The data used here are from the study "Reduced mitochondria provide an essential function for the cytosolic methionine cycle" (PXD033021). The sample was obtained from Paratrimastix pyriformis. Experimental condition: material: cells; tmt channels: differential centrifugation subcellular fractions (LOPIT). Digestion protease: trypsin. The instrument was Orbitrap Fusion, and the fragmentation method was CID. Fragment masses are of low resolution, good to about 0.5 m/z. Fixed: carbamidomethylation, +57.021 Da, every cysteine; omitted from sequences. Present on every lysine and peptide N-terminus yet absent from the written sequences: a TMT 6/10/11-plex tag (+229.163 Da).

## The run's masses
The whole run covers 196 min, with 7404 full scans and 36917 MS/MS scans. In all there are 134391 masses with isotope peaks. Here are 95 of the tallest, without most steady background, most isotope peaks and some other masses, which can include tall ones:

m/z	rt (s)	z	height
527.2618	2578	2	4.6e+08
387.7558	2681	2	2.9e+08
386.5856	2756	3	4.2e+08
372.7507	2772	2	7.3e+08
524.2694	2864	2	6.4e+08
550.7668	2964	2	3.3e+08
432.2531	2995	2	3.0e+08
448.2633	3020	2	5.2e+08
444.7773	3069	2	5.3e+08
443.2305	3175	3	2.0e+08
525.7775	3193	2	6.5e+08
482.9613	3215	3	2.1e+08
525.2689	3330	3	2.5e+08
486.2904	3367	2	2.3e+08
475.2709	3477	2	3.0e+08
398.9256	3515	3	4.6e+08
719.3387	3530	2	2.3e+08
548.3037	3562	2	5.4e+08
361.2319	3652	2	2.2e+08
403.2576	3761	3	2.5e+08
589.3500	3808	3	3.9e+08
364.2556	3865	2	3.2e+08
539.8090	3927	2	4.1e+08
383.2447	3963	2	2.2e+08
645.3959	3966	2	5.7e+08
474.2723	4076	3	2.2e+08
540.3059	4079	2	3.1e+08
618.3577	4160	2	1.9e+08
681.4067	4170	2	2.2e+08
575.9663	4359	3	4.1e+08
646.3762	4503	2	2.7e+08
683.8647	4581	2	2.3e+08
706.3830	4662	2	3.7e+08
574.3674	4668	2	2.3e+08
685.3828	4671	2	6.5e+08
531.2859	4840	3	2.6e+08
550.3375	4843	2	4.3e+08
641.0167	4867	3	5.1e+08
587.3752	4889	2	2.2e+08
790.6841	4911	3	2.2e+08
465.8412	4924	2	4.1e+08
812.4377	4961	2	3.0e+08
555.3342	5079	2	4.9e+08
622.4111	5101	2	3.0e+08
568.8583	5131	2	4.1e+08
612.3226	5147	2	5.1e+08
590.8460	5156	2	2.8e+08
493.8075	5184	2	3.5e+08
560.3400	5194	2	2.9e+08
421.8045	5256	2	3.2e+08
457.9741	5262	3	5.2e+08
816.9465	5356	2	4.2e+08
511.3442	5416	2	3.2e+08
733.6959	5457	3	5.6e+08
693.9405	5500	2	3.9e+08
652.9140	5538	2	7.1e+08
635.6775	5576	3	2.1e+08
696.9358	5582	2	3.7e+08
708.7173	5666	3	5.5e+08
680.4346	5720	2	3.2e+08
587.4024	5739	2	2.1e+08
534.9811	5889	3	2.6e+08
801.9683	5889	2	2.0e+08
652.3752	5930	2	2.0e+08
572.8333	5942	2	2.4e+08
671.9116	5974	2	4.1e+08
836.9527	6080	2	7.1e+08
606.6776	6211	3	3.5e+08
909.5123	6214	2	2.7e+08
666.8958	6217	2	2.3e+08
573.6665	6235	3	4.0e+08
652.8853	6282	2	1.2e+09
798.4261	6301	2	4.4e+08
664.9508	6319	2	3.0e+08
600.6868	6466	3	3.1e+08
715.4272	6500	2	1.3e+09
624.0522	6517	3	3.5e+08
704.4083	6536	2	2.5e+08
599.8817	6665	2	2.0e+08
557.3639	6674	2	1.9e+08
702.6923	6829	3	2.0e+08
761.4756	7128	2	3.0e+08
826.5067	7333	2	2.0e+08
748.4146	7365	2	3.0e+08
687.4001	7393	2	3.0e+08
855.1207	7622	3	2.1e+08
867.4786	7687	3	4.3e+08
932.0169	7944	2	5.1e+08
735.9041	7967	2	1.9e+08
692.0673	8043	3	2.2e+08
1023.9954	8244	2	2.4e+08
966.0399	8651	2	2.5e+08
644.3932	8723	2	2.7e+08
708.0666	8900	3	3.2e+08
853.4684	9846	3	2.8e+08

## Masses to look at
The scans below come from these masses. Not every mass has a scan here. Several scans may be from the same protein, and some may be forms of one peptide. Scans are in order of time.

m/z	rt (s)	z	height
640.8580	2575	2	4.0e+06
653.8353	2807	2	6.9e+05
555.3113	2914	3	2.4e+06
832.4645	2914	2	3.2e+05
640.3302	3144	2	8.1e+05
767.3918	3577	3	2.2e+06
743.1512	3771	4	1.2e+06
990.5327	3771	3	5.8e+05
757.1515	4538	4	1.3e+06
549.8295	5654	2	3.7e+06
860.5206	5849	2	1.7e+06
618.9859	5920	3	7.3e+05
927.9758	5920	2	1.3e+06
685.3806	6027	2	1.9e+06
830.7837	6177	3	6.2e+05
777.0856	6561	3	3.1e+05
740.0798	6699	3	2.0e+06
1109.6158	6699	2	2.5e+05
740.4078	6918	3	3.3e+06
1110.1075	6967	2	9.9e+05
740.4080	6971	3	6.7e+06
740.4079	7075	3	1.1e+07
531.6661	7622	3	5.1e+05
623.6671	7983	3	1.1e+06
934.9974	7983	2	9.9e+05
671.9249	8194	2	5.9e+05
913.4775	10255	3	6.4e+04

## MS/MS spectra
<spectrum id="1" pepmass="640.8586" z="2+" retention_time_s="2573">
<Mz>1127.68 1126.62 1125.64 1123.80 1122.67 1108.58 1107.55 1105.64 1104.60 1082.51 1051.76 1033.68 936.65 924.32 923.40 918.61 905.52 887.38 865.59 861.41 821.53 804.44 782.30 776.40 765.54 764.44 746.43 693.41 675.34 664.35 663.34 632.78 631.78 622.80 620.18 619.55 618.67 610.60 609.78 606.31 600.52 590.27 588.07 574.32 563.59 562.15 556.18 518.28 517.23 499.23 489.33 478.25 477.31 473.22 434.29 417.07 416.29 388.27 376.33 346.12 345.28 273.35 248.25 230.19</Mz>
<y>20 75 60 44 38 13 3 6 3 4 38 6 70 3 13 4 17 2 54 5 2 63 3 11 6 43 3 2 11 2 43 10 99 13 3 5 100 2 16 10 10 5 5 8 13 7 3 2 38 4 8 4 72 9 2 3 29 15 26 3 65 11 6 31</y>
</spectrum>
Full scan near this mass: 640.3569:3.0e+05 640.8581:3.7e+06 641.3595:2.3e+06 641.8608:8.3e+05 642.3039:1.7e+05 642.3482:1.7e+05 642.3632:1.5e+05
ID: DATTGETK (99%)
Fragment ions:
| m/z | ion |
|---|---|
| 345.28 | b1 |
| 376.33 | y1 |
| 388.27 | a2 |
| 416.29 | b2 |
| 477.31 | y2 |
| 478.25 | y2 isotope |
| 489.33 | a3 |
| 499.23 | b3-H2O |
| 517.23 | b3 |
| 518.28 | b3 isotope |
| 600.52 | b4-H2O |
| 606.31 | y3 |
| 631.78 | parent-H2O^2+ |
| 663.34 | y4 |
| 664.35 | y4 isotope |
| 675.34 | b5 |
| 746.43 | y5-H2O |
| 764.44 | y5 |
| 765.54 | y5 isotope |
| 776.40 | a6 |
| 804.44 | b6 |
| 865.59 | y6 |
| 887.38 | b7-H2O |
| 905.52 | b7 |
| 918.61 | y7-H2O |
| 936.65 | y7 |

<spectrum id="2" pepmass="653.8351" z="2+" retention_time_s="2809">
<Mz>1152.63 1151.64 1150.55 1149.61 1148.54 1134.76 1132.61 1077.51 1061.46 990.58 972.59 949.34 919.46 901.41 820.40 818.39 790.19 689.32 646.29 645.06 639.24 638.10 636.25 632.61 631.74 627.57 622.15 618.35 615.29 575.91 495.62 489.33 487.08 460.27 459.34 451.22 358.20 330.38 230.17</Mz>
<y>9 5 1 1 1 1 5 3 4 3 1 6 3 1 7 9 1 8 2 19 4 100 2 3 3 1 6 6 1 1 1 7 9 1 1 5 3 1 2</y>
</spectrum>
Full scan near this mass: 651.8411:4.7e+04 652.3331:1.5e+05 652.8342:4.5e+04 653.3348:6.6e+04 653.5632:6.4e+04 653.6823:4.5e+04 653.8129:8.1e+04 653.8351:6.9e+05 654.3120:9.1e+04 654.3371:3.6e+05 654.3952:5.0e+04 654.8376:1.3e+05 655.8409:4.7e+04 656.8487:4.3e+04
ID: QEMAETAAAR (99%)
Fragment ions:
| m/z | ion |
|---|---|
| 358.20 | b1 |
| 487.08 | b2 |
| 489.33 | y5 |
| 645.06 | parent-H2O^2+ |
| 818.39 | b5 |
| 820.40 | y8 |
| 901.41 | b6-H2O |
| 919.46 | b6 |
| 949.34 | y9 |
| 990.58 | b7 |
| 1061.46 | b8 |
| 1132.61 | b9 |

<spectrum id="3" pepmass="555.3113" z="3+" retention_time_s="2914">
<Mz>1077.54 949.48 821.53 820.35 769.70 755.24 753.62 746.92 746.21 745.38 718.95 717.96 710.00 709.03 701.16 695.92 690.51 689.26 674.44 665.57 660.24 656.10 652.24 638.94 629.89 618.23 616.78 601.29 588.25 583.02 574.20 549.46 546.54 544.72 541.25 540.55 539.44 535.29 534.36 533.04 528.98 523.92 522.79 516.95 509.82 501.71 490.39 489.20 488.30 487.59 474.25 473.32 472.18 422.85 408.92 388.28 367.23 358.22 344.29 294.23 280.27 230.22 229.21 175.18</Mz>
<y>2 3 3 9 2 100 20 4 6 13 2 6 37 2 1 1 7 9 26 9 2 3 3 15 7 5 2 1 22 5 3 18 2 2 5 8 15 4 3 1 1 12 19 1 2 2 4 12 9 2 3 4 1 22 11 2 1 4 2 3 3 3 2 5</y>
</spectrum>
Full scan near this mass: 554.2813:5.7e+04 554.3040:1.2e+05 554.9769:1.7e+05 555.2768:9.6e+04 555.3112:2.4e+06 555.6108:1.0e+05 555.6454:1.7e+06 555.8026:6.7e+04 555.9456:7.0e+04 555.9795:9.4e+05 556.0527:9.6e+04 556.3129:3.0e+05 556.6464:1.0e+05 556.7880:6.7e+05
Relative to scan 2, the neutral mass is about 357.26 Da heavier. Recurring here: scan 2's y5, y8 and y9.
ID: KQEMAETAAAR (99%)
Fragment ions:
| m/z | ion |
|---|---|
| 175.18 | y1 |
| 294.23 | b1^2+ |
| 358.22 | b2^2+ |
| 422.85 | b3^2+ |
| 488.30 | b4^2+ |
| 489.20 | y5 |
| 490.39 | y5 isotope |
| 539.44 | y10^2+ |
| 549.46 | parent-H2O^3+ |
| 588.25 | b6^2+ |
| 618.23 | y6 |
| 629.89 | b7-H2O^2+ |
| 638.94 | b7^2+ |
| 665.57 | b8-H2O^2+ |
| 674.44 | b8^2+ |
| 689.26 | y7 |
| 710.00 | b9^2+ |
| 745.38 | b10^2+ |
| 820.35 | y8 |
| 821.53 | y8 isotope |
| 949.48 | y9 |
| 1077.54 | y10 |

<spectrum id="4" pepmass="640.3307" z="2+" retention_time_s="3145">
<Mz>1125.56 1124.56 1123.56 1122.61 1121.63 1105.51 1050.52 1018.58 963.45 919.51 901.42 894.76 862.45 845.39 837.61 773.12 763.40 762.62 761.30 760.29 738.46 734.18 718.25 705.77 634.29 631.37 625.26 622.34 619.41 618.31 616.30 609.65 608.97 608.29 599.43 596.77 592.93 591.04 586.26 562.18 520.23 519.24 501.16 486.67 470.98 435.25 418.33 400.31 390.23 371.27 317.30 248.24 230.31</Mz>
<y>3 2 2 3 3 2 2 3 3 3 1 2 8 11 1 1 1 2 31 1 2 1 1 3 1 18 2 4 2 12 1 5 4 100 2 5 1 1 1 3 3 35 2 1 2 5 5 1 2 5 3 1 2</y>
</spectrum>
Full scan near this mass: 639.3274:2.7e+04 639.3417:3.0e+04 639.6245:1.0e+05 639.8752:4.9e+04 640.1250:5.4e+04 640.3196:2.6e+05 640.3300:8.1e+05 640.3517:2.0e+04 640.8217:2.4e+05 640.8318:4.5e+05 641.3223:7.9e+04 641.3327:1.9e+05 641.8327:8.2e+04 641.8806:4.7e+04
ID: STPMDGTVSR (95%)
Fragment ions:
| m/z | ion |
|---|---|
| 317.30 | b1 |
| 390.23 | a2 |
| 418.33 | b2 |
| 519.24 | y5 |
| 520.23 | y5 isotope |
| 618.31 | a4 |
| 631.37 | parent-H2O^2+ |
| 761.30 | b5 |
| 845.39 | y8-NH3 |
| 862.45 | y8 |
| 919.51 | b7 |
| 963.45 | y9 |
| 1018.58 | b8 |
| 1105.51 | b9 |

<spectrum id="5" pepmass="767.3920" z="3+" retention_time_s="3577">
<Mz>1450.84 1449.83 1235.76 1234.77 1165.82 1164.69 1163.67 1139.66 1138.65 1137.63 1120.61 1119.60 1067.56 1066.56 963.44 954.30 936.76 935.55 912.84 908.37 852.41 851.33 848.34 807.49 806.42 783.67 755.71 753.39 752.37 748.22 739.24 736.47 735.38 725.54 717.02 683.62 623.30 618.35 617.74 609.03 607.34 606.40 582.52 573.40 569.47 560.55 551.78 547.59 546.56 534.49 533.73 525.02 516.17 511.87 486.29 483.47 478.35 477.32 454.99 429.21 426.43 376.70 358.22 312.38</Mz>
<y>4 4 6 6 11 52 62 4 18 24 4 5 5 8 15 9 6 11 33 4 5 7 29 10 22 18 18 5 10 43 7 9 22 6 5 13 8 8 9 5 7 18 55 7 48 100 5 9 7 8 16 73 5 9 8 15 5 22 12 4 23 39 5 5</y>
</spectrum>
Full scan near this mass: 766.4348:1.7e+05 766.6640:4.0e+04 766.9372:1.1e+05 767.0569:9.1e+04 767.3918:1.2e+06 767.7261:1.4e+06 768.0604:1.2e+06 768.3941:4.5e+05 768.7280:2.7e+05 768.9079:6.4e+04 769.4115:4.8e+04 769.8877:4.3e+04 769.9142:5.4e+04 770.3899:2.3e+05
ID: AANHEVGGTAPMEAEETK (99%)
Fragment ions:
| m/z | ion |
|---|---|
| 312.38 | b4^2+ |
| 358.22 | y1-H2O |
| 376.70 | b5^2+ |
| 426.43 | b6^2+ |
| 454.99 | b7^2+ |
| 477.32 | y2 |
| 478.35 | y2 isotope |
| 483.47 | b8^2+ |
| 486.29 | b3 |
| 525.02 | b9-H2O^2+ |
| 533.73 | b9^2+ or y7^2+ |
| 560.55 | b10-H2O^2+ |
| 569.47 | b10^2+ |
| 582.52 | y8^2+ |
| 606.40 | y3 |
| 607.34 | y3 isotope |
| 617.74 | y9^2+ or b11^2+ |
| 623.30 | b4 |
| 683.62 | b12^2+ |
| 725.54 | y12^2+ |
| 735.38 | y4 or b5-NH3 |
| 748.22 | b13^2+ |
| 752.37 | b5 |
| 753.39 | b5 isotope |
| 783.67 | b14^2+ |
| 806.42 | y5 |
| 807.49 | y5 isotope |
| 848.34 | b15^2+ |
| 912.84 | b16^2+ |
| 935.55 | y6 |
| 963.44 | b17^2+ |
| 1119.60 | b10-H2O |
| 1137.63 | b10 |
| 1138.65 | b10 isotope |
| 1163.67 | y8 |
| 1164.69 | y8 isotope |
| 1449.83 | y12 |
| 1450.84 | y12 isotope |

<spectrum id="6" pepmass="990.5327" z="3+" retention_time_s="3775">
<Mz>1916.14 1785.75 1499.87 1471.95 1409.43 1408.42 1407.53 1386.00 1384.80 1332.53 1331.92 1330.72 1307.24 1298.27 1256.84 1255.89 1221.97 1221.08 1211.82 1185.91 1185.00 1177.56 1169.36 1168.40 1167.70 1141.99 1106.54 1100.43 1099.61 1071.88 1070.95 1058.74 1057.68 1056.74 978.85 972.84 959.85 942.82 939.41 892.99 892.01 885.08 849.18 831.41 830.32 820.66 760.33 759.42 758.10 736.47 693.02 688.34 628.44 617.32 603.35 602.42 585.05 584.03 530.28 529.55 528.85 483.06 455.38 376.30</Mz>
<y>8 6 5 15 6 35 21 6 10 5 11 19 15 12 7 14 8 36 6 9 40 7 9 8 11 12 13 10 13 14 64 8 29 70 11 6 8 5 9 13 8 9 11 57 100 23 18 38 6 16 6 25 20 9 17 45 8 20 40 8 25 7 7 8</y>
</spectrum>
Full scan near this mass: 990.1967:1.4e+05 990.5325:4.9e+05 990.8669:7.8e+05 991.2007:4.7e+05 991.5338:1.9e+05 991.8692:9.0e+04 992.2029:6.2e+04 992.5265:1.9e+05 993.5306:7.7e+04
ID: QGDSAAAPATSSGPASEAQPKPEK (99%)
Fragment ions:
| m/z | ion |
|---|---|
| 376.30 | y1 |
| 528.85 | y5^2+ |
| 530.28 | b3 |
| 602.42 | y3 |
| 603.35 | y3 isotope |
| 617.32 | b4 |
| 628.44 | y7^2+ or b12-H2O^2+ |
| 688.34 | b5 |
| 693.02 | y8^2+ |
| 736.47 | y9^2+ |
| 759.42 | b6 |
| 760.33 | b6 isotope |
| 820.66 | y11^2+ |
| 830.32 | b7 |
| 831.41 | b7 isotope |
| 849.18 | y12^2+ or b17-H2O^2+ |
| 959.85 | y4 |
| 1056.74 | y5 |
| 1057.68 | y5 isotope |
| 1070.95 | y17^2+ |
| 1099.61 | b10 |
| 1100.43 | b10 isotope |
| 1106.54 | y18^2+ |
| 1141.99 | y19^2+ |
| 1167.70 | y6-NH3 |
| 1168.40 | y20-H2O^2+ |
| 1177.56 | y20^2+ |
| 1185.00 | b21^2+ |
| 1211.82 | y21-H2O^2+ |
| 1221.08 | y21^2+ |
| 1255.89 | y7 |
| 1256.84 | y7 isotope |
| 1330.72 | b13 |
| 1331.92 | b13 isotope |
| 1384.80 | y8 |
| 1471.95 | y9 |
| 1785.75 | b18 |

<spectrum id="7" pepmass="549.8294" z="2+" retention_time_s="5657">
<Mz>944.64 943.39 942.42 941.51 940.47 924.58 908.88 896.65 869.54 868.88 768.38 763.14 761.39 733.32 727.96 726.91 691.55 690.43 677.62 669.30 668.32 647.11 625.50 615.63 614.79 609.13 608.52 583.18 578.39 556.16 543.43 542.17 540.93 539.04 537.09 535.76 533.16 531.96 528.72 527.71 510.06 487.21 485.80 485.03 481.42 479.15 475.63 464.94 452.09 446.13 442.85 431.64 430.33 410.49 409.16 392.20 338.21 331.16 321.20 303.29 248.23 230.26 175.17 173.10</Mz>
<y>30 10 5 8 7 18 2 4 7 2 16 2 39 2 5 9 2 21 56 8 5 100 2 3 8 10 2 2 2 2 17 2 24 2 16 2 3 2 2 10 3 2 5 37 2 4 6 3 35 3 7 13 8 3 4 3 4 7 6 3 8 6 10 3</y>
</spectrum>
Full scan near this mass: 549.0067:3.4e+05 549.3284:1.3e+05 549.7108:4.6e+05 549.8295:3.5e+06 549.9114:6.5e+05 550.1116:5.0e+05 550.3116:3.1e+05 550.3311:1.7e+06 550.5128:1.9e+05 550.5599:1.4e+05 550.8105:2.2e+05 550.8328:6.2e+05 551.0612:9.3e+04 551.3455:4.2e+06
ID: TVLFAYR (99%)
Fragment ions:
| m/z | ion |
|---|---|
| 175.17 | y1 |
| 303.29 | a1 |
| 321.20 | y2-NH3 |
| 331.16 | b1 |
| 338.21 | y2 |
| 392.20 | y3-NH3 |
| 409.16 | y3 |
| 430.33 | b2 |
| 540.93 | parent-H2O^2+ |
| 543.43 | b3 |
| 669.30 | y5 |
| 690.43 | b4 |
| 691.55 | b4 isotope |
| 761.39 | b5 |
| 768.38 | y6 |
| 924.58 | b6 |

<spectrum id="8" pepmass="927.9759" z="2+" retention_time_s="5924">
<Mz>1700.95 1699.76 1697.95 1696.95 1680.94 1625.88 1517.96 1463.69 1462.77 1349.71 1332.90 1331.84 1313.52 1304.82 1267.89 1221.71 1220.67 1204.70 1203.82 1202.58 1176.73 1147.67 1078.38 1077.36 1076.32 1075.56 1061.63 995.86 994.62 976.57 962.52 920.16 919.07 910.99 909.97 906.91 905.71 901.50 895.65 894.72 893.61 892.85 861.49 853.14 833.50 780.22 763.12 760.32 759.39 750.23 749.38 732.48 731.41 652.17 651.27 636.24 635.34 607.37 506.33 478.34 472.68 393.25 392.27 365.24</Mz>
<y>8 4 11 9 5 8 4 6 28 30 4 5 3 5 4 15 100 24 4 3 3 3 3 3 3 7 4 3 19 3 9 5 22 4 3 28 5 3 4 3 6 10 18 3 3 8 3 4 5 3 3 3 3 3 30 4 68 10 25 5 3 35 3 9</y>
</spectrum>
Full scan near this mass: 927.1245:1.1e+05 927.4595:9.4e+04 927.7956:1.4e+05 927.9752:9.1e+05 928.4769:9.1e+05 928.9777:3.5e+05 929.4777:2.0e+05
ID: YIEPETLEGANAYR (99%)
Fragment ions:
| m/z | ion |
|---|---|
| 365.24 | a1 |
| 392.27 | y3-NH3 |
| 393.25 | b1 |
| 478.34 | a2 |
| 506.33 | b2 |
| 607.37 | a3 |
| 635.34 | b3 |
| 636.24 | b3 isotope |
| 651.27 | y6 |
| 652.17 | y6 isotope |
| 732.48 | b4 |
| 833.50 | a5 |
| 861.49 | b5 |
| 919.07 | parent-H2O^2+ |
| 962.52 | b6 |
| 976.57 | y9-H2O |
| 994.62 | y9 |
| 1075.56 | b7 |
| 1176.73 | a8 |
| 1202.58 | y11-H2O |
| 1204.70 | b8 |
| 1220.67 | y11 |
| 1221.71 | y11 isotope |
| 1349.71 | y12 |
| 1462.77 | y13 |
| 1463.69 | y13 isotope |
| 1680.94 | b13 |

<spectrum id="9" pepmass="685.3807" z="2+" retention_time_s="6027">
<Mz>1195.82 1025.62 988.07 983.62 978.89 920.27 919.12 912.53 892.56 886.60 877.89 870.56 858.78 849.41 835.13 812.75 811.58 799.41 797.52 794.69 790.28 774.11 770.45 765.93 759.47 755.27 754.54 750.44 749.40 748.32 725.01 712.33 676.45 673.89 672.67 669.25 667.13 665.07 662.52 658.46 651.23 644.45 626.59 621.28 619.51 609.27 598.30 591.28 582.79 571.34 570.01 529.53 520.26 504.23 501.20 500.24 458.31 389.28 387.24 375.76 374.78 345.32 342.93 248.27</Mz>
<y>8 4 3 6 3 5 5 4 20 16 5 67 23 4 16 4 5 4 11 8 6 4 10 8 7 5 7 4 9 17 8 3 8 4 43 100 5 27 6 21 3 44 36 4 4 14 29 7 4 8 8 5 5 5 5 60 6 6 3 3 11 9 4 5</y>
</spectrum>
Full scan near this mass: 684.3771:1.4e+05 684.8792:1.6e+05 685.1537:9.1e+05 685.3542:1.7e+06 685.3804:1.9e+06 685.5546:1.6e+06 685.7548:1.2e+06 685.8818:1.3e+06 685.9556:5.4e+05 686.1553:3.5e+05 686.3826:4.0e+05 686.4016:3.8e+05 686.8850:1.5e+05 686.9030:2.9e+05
ID: DILSPDLPDR (90%)
Fragment ions:
| m/z | ion |
|---|---|
| 345.32 | b1 |
| 387.24 | y3 |
| 458.31 | b2 |
| 500.24 | y4 |
| 501.20 | y4 isotope |
| 571.34 | b3 |
| 598.30 | y5-NH3 |
| 658.46 | b4 |
| 676.45 | parent-H2O^2+ |
| 712.33 | y6 |
| 799.41 | y7 |
| 870.56 | b6 |
| 912.53 | y8 |
| 983.62 | b7 |
| 1025.62 | y9 |
| 1195.82 | b9 |

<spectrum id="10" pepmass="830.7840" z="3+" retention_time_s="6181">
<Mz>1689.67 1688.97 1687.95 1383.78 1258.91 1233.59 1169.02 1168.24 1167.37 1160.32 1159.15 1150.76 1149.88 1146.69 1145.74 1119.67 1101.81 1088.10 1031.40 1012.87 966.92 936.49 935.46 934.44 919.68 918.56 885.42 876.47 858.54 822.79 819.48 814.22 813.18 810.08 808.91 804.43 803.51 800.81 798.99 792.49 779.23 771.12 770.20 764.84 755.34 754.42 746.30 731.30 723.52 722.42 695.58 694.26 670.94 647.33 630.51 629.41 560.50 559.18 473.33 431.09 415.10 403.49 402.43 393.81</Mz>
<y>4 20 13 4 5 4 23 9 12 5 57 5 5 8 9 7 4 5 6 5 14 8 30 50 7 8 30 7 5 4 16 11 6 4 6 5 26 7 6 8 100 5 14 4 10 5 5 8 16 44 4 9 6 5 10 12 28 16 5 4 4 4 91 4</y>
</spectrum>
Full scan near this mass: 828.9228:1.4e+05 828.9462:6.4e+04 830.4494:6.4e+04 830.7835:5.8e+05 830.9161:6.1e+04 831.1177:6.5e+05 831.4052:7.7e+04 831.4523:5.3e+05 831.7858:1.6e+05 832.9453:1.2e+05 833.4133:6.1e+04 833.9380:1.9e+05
ID: SNQYPN[Deamidated]NALLNIDGVKDR (95%)
Fragment ions:
| m/z | ion |
|---|---|
| 402.43 | y5^2+ |
| 560.50 | b8^2+ |
| 629.41 | y3-H2O |
| 647.33 | y3 |
| 722.42 | b4 |
| 723.52 | b4 isotope |
| 770.20 | y12-H2O^2+ |
| 779.23 | y12^2+ |
| 803.51 | y5 |
| 804.43 | y5 isotope |
| 819.48 | b5 |
| 885.42 | y14^2+ |
| 918.56 | y6 |
| 934.44 | b6 |
| 935.46 | b6 isotope |
| 966.92 | y15^2+ |
| 1119.67 | b8 |
| 1145.74 | y8 |
| 1146.69 | y8 isotope |
| 1258.91 | y9 |
| 1687.95 | b13 |

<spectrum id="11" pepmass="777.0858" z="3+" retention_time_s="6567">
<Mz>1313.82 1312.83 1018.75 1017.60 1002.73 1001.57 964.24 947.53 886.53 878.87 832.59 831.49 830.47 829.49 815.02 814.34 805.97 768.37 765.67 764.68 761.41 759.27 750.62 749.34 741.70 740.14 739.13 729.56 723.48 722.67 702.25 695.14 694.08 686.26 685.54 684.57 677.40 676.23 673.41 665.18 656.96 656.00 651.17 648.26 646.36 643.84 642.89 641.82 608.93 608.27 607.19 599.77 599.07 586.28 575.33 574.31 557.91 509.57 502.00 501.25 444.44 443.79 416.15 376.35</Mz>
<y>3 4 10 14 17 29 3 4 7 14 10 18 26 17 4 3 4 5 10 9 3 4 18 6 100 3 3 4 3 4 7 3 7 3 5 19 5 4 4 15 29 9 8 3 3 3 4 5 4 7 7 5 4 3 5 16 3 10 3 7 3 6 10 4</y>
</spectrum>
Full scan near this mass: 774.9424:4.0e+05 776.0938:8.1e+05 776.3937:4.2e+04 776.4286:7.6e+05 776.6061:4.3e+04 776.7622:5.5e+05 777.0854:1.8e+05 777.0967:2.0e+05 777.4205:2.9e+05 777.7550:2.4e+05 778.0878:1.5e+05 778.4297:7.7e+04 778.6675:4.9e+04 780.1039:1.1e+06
ID: WAVYHMPTLPSDQPTK (99%)
Fragment ions:
| m/z | ion |
|---|---|
| 376.35 | y1 |
| 416.15 | b1 |
| 509.57 | b6^2+ |
| 574.31 | y3 |
| 575.33 | y3 isotope |
| 586.28 | b3 |
| 656.00 | b9-H2O^2+ |
| 656.96 | y10^2+ |
| 665.18 | b9^2+ |
| 684.57 | y4-H2O |
| 685.54 | y4-H2O isotope |
| 722.67 | y11^2+ |
| 749.34 | b4 |
| 878.87 | b13^2+ |
| 1001.57 | y7 |
| 1002.73 | y7 isotope |
| 1017.60 | b6 |
| 1018.75 | b6 isotope |
| 1312.83 | y10 |
| 1313.82 | y10 isotope |

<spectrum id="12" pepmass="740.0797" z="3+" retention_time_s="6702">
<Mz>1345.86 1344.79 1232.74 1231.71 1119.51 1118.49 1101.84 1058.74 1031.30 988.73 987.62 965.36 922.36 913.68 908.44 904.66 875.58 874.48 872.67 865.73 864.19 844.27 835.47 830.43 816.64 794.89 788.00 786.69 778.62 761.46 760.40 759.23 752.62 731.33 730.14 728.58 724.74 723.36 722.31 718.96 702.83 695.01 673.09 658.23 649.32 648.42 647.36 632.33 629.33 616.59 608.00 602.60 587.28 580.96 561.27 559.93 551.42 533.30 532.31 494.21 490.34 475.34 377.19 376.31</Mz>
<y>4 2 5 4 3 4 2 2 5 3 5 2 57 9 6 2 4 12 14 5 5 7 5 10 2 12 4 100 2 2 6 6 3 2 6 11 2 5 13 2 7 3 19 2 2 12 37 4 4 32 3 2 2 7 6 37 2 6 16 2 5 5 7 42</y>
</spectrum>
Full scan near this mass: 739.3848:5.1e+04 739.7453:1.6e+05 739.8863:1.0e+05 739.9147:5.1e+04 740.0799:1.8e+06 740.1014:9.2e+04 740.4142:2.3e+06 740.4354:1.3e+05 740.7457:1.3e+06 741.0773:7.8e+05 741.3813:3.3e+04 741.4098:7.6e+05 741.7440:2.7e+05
ID: SNQYPNNALLNIDGVK (99%)
Fragment ions:
| m/z | ion |
|---|---|
| 376.31 | y1 |
| 377.19 | y1 isotope |
| 475.34 | y2 |
| 532.31 | y3 |
| 533.30 | y3 isotope |
| 559.93 | b8^2+ |
| 616.59 | b9^2+ |
| 629.33 | y4-H2O |
| 647.36 | y4 |
| 648.42 | y4 isotope |
| 673.09 | b10^2+ |
| 722.31 | b4 |
| 723.36 | b4 isotope |
| 786.69 | b12^2+ |
| 830.43 | y13^2+ |
| 872.67 | b14^2+ |
| 874.48 | y6 |
| 875.58 | y6 isotope |
| 922.36 | b15^2+ |
| 987.62 | y7 |
| 988.73 | y7 isotope |
| 1118.49 | b8 |
| 1119.51 | b8 isotope |
| 1231.71 | b9 |
| 1344.79 | b10 |

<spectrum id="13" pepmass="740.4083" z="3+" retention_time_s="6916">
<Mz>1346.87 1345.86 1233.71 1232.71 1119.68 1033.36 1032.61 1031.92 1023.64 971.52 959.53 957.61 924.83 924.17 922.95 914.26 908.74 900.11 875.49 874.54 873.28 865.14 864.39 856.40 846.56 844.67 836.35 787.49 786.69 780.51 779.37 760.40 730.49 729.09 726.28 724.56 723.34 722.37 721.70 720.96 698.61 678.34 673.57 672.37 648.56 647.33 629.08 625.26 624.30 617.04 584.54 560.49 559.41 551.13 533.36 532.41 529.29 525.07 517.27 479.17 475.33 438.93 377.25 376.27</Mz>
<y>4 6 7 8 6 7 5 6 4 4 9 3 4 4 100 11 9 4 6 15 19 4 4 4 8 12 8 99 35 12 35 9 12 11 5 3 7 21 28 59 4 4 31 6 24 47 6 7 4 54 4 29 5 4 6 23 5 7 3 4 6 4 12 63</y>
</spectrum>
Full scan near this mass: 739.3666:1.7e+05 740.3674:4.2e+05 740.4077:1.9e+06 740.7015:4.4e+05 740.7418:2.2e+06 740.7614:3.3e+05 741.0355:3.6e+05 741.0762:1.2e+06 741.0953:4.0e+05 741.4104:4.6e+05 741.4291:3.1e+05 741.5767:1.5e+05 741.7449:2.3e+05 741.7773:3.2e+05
Relative to scan 12, this peptide measures about 0.99 Da heavier. The peaks in common include that scan's b9^2+, b10^2+, b12^2+, y1, y2, y3, y4 and y6.
ID: SNQYPNN[Deamidated]ALLNIDGVK (50%); else SNQYPN[Deamidated]NALLNIDGVK (35%); else SN[Deamidated]QYPNNALLNIDGVK (5%)
These differ only in where the modification sits.
Fragment ions, taking the likeliest candidate:
| m/z | ion |
|---|---|
| 376.27 | y1 |
| 377.25 | y1 isotope |
| 475.33 | y2 |
| 532.41 | y3 |
| 533.36 | y3 isotope |
| 559.41 | b3 |
| 560.49 | b8^2+ |
| 617.04 | b9^2+ |
| 647.33 | y4 |
| 673.57 | b10^2+ |
| 722.37 | b4 |
| 723.34 | b4 isotope |
| 730.49 | b11^2+ |
| 760.40 | y5 |
| 786.69 | b12^2+ |
| 844.67 | b13^2+ |
| 873.28 | b14^2+ |
| 874.54 | y6 |
| 875.49 | y6 isotope |
| 922.95 | b15^2+ |
| 1119.68 | b8 |
| 1232.71 | b9 |
| 1233.71 | b9 isotope |

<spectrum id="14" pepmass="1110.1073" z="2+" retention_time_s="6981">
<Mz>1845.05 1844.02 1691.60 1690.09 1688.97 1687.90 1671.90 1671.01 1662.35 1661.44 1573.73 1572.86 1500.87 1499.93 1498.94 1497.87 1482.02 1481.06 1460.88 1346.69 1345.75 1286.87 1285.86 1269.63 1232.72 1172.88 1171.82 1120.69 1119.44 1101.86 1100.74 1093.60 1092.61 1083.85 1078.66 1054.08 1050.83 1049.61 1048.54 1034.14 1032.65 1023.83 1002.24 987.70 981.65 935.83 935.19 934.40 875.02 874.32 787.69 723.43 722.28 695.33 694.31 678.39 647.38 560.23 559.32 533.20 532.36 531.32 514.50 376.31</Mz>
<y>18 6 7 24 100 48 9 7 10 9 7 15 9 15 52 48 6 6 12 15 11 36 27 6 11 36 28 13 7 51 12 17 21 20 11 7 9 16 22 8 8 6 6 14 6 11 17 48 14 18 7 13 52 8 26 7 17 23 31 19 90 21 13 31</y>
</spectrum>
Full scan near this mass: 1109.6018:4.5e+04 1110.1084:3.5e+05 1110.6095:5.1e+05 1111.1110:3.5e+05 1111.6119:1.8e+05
Against scan 12, the neutral mass is about 0.98 Da heavier. Recurring here: scan 12's b4, y1, y3, y4 and y7.
ID: SNQYPN[Deamidated]NALLNIDGVK (90%); else SNQYPNN[Deamidated]ALLNIDGVK (5%)
These differ only in where the modification sits.
Fragment ions, taking the likeliest candidate:
| m/z | ion |
|---|---|
| 376.31 | y1 |
| 531.32 | a3 |
| 532.36 | y3 |
| 533.20 | y3 isotope |
| 559.32 | b3 |
| 647.38 | y4 |
| 694.31 | a4 |
| 722.28 | b4 |
| 723.43 | b4 isotope |
| 934.40 | b6 |
| 987.70 | y7 |
| 1048.54 | b7 |
| 1049.61 | b7 isotope |
| 1100.74 | y8 |
| 1119.44 | b8 |
| 1171.82 | y9 |
| 1232.72 | b9 |
| 1285.86 | y10 |
| 1345.75 | b10 |
| 1497.87 | y12 |
| 1498.94 | y12 isotope |
| 1572.86 | b12 |
| 1573.73 | b12 isotope |
| 1671.01 | b13-NH3 |
| 1687.90 | b13 |
| 1844.02 | b15 |

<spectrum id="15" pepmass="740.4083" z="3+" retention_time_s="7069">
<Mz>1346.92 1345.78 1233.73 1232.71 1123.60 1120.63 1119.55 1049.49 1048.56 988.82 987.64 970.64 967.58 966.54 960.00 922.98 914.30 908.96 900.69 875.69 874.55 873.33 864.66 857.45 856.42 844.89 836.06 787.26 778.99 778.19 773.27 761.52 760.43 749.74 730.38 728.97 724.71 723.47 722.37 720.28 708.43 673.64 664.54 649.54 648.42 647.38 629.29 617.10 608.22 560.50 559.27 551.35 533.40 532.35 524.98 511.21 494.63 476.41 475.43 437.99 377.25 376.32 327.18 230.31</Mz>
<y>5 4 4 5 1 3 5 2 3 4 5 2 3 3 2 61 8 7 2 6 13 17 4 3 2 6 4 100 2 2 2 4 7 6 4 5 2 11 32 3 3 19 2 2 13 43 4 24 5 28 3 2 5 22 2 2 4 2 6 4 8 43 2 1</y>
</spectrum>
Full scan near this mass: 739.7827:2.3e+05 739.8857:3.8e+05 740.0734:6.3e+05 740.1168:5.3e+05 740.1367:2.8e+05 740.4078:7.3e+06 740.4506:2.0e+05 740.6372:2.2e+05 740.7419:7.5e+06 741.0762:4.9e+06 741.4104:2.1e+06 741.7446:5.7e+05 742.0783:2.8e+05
Same neutral mass as scan 14, at another charge. A modification may sit on another residue here, which would move the fragments between the two sites. The peaks in common include that scan's b7, b8, b9, b10, y1, y3, y4 and y7.
ID: SNQYPNN[Deamidated]ALLNIDGVK (55%); else SNQYPN[Deamidated]NALLNIDGVK (40%)
These differ only in where the modification sits.
Fragment ions, taking the likeliest candidate:
| m/z | ion |
|---|---|
| 376.32 | y1 |
| 377.25 | y1 isotope |
| 437.99 | y6^2+ |
| 475.43 | y2 |
| 476.41 | y2 isotope |
| 532.35 | y3 |
| 533.40 | y3 isotope |
| 559.27 | b3 |
| 560.50 | b8^2+ |
| 617.10 | b9^2+ |
| 647.38 | y4 |
| 648.42 | y4 isotope |
| 664.54 | b10-H2O^2+ |
| 673.64 | b10^2+ |
| 722.37 | b4 |
| 723.47 | b4 isotope |
| 730.38 | b11^2+ |
| 760.43 | y5 |
| 761.52 | y5 isotope |
| 787.26 | b12^2+ |
| 873.33 | b14^2+ |
| 874.55 | y6 |
| 875.69 | y6 isotope |
| 987.64 | y7 |
| 988.82 | y7 isotope |
| 1048.56 | b7 |
| 1049.49 | b7 isotope |
| 1119.55 | b8 |
| 1120.63 | b8 isotope |
| 1232.71 | b9 |
| 1233.73 | b9 isotope |
| 1345.78 | b10 |

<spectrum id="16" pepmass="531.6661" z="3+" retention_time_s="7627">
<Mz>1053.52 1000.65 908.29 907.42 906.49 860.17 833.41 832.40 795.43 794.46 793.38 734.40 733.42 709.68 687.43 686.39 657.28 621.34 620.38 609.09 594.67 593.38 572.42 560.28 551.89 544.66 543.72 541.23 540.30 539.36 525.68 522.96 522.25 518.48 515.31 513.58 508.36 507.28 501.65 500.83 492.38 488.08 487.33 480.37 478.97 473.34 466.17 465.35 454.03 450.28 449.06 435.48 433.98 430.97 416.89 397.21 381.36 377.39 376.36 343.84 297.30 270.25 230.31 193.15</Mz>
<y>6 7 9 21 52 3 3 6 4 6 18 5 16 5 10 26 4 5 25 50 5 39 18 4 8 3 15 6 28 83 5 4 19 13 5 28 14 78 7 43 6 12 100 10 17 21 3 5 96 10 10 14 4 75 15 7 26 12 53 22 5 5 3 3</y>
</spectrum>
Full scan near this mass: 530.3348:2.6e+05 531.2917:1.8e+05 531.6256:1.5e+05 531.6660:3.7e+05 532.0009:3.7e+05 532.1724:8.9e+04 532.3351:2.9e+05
ID: LHLPAVLLGFQR (99%)
Fragment ions:
| m/z | ion |
|---|---|
| 297.30 | b3^2+ |
| 381.36 | b5^2+ |
| 416.89 | y7^2+ |
| 430.97 | b6^2+ |
| 450.28 | y3 |
| 480.37 | b2 |
| 487.33 | b7^2+ |
| 500.83 | y9^2+ |
| 507.28 | y4 |
| 508.36 | y4 isotope |
| 543.72 | b8^2+ |
| 572.42 | b9^2+ |
| 593.38 | b3 |
| 620.38 | y5 |
| 621.34 | y5 isotope |
| 733.42 | y6 |
| 734.40 | y6 isotope |
| 832.40 | y7 |
| 833.41 | y7 isotope |
| 1000.65 | y9 |

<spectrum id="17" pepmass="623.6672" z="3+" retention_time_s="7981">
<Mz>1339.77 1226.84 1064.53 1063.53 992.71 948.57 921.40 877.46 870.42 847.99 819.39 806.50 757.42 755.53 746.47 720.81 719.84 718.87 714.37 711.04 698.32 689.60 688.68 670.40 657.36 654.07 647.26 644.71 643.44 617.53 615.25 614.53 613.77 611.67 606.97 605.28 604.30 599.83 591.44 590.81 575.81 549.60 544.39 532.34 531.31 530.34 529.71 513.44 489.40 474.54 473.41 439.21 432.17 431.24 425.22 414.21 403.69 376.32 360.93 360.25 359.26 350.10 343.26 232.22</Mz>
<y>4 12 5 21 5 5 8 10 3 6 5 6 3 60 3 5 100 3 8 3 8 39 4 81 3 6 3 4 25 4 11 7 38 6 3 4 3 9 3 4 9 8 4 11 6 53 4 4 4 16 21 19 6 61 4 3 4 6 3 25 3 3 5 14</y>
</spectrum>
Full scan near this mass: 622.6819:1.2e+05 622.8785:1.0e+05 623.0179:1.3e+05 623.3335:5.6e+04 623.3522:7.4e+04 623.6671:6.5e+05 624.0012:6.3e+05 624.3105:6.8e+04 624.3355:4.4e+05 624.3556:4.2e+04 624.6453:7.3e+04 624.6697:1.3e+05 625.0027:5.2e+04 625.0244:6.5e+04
ID: LWQGYADYLVAQGR (99%)
Fragment ions:
| m/z | ion |
|---|---|
| 232.22 | y2 |
| 343.26 | b1 |
| 360.25 | y3 |
| 403.69 | y7^2+ |
| 414.21 | y4-NH3 |
| 431.24 | y4 |
| 432.17 | y4 isotope |
| 439.21 | b5^2+ |
| 530.34 | y5 |
| 531.31 | y5 isotope |
| 532.34 | b7^2+ |
| 606.97 | y11^2+ |
| 613.77 | b8^2+ |
| 643.44 | y6 |
| 657.36 | b3 |
| 670.40 | b9^2+ |
| 711.04 | b10-H2O^2+ |
| 714.37 | b4 |
| 719.84 | b10^2+ |
| 746.47 | b11-H2O^2+ |
| 755.53 | b11^2+ |
| 806.50 | y7 |
| 819.39 | b12^2+ |
| 847.99 | b13^2+ |
| 877.46 | b5 |
| 921.40 | y8 |
| 948.57 | b6 |
| 1063.53 | b7 |
| 1064.53 | b7 isotope |
| 1339.77 | b9 |

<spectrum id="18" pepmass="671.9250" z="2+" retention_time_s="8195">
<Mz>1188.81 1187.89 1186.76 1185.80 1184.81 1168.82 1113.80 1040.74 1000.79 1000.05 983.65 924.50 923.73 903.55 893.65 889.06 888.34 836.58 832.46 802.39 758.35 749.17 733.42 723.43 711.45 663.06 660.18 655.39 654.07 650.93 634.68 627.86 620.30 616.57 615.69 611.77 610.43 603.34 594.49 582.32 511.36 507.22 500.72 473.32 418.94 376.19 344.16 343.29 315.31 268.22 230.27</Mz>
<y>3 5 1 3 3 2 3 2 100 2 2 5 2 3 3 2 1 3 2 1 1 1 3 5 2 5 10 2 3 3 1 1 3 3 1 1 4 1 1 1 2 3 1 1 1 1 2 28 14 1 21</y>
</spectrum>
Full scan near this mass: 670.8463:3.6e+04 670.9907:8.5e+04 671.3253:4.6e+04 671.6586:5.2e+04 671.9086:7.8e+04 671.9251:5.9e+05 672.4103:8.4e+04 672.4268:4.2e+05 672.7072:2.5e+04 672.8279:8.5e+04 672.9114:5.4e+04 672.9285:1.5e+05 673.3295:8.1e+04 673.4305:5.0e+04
Compared with scan 16, this peptide measures about 250.14 Da lighter. The peaks in common include that scan's y4, y5, y6 and y9. Moved by the same mass: scan 16's b3 to 343.29 (b1 here).
ID: LPAVLLGFQR (99%)
Fragment ions:
| m/z | ion |
|---|---|
| 315.31 | a1 |
| 343.29 | b1 |
| 507.22 | y4 |
| 511.36 | b3 |
| 610.43 | b4 |
| 620.30 | y5 |
| 663.06 | parent-H2O^2+ |
| 723.43 | b5 |
| 733.42 | y6 |
| 836.58 | b6 |
| 893.65 | b7 |
| 903.55 | y8 |
| 1000.79 | y9 |
| 1040.74 | b8 |
| 1168.82 | b9 |

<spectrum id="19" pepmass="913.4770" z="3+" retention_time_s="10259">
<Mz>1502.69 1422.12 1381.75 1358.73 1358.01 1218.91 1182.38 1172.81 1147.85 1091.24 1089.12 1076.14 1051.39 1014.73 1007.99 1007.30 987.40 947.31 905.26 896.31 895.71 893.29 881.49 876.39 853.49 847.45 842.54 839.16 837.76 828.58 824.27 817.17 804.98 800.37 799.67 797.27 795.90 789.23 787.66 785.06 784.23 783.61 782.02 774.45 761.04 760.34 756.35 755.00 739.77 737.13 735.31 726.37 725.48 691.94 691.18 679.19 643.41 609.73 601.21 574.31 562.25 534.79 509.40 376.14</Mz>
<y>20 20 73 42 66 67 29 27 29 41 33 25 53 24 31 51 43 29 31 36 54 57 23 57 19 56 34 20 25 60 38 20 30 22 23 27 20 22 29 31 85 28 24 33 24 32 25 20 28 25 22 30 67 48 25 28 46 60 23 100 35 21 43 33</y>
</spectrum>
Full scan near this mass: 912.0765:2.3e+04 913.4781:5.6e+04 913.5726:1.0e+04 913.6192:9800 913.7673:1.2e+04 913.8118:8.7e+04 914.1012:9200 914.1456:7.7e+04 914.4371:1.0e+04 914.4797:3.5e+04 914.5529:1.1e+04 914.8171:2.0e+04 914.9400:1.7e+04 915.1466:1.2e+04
ID: ACLSPFLEAYPLCYVYWK (99%)
Fragment ions:
| m/z | ion |
|---|---|
| 376.14 | y1 |
| 562.25 | y2 |
| 574.31 | b3 |
| 609.73 | b9^2+ |
| 691.18 | b10^2+ |
| 725.48 | y3 |
| 726.37 | y3 isotope |
| 739.77 | b11^2+ |
| 761.04 | y9^2+ |
| 824.27 | y4 |
| 876.39 | b13^2+ |
| 987.40 | y5 |
| 1007.30 | b15^2+ |
| 1089.12 | b16^2+ |
| 1182.38 | b17^2+ |
| 1381.75 | b10 |

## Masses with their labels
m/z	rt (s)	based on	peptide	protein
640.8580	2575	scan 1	DATTGETK	60S ribosomal protein L35a-1 (A0ABQ8UT20)
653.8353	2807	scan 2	QEMAETAAAR	Uncharacterized protein (A0ABQ8UAL5)
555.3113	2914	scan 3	KQEMAETAAAR	Uncharacterized protein (A0ABQ8UAL5)
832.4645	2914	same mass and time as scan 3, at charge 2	KQEMAETAAAR	Uncharacterized protein (A0ABQ8UAL5)
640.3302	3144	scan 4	STPMDGTVSR	Ubiquitin carboxyl-terminal hydrolase 13 (A0ABQ8U731)
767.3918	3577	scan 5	AANHEVGGTAPMEAEETK	Uncharacterized protein (A0ABQ8UAL5)
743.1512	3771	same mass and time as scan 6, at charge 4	QGDSAAAPATSSGPASEAQPKPEK	Pre-mRNA-processing factor 39 (A0ABQ8UTB1)
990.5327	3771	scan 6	QGDSAAAPATSSGPASEAQPKPEK	Pre-mRNA-processing factor 39 (A0ABQ8UTB1)
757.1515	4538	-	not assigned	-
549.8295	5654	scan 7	TVLFAYR	60S ribosomal protein L35a-1 (A0ABQ8UT20)
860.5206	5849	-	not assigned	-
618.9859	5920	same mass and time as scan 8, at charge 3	YIEPETLEGANAYR	Ubiquitin carboxyl-terminal hydrolase 13 (A0ABQ8U731)
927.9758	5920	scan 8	YIEPETLEGANAYR	Ubiquitin carboxyl-terminal hydrolase 13 (A0ABQ8U731)
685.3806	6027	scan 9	DILSPDLPDR	Ubiquitin carboxyl-terminal hydrolase 13 (A0ABQ8U731)
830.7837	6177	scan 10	SNQYPN[Deamidated]NALLNIDGVKDR	60S ribosomal protein L35a-1 (A0ABQ8UT20)
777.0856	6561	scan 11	WAVYHMPTLPSDQPTK	Ubiquitin carboxyl-terminal hydrolase 13 (A0ABQ8U731)
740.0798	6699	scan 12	SNQYPNNALLNIDGVK	60S ribosomal protein L35a-1 (A0ABQ8UT20)
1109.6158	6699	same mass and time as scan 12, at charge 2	SNQYPNNALLNIDGVK	60S ribosomal protein L35a-1 (A0ABQ8UT20)
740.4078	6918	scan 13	SNQYPNN[Deamidated]ALLNIDGVK (site uncertain)	60S ribosomal protein L35a-1 (A0ABQ8UT20)
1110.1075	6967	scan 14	SNQYPN[Deamidated]NALLNIDGVK (site uncertain)	60S ribosomal protein L35a-1 (A0ABQ8UT20)
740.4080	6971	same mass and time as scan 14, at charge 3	SNQYPN[Deamidated]NALLNIDGVK (site uncertain)	60S ribosomal protein L35a-1 (A0ABQ8UT20)
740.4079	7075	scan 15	SNQYPNN[Deamidated]ALLNIDGVK (site uncertain)	60S ribosomal protein L35a-1 (A0ABQ8UT20)
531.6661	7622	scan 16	LHLPAVLLGFQR	60S ribosomal protein L35a-1 (A0ABQ8UT20)
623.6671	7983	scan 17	LWQGYADYLVAQGR	Pre-mRNA-processing factor 39 (A0ABQ8UTB1)
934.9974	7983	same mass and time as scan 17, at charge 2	LWQGYADYLVAQGR	Pre-mRNA-processing factor 39 (A0ABQ8UTB1)
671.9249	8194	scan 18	LPAVLLGFQR	60S ribosomal protein L35a-1 (A0ABQ8UT20)
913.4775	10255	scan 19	ACLSPFLEAYPLCYVYWK	Pre-mRNA-processing factor 39 (A0ABQ8UTB1)

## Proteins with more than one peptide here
- Scans 1, 7, 10, 12, 13, 14, 15, 16 and 18: 6 peptides of 60S ribosomal protein L35a-1 (PAPYR_3119, A0ABQ8UT20). These scans cover residues 4-15, 18-35, 45-51 and 57-64 of its 109 residues.
- Scans 2, 3 and 5: 3 peptides of Uncharacterized protein (PAPYR_10554, A0ABQ8UAL5). These scans cover residues 9-26 and 88-98 of its 119 residues.
- Scans 4, 8, 9 and 11: 4 peptides of Ubiquitin carboxyl-terminal hydrolase 13 (PAPYR_10746, A0ABQ8U731). These scans cover residues 38-47, 216-231, 322-331 and 469-482 of its 782 residues.
- Scans 6, 17 and 19: 3 peptides of Pre-mRNA-processing factor 39 (PAPYR_996, A0ABQ8UTB1). These scans cover residues 30-53, 111-128 and 221-234 of its 331 residues.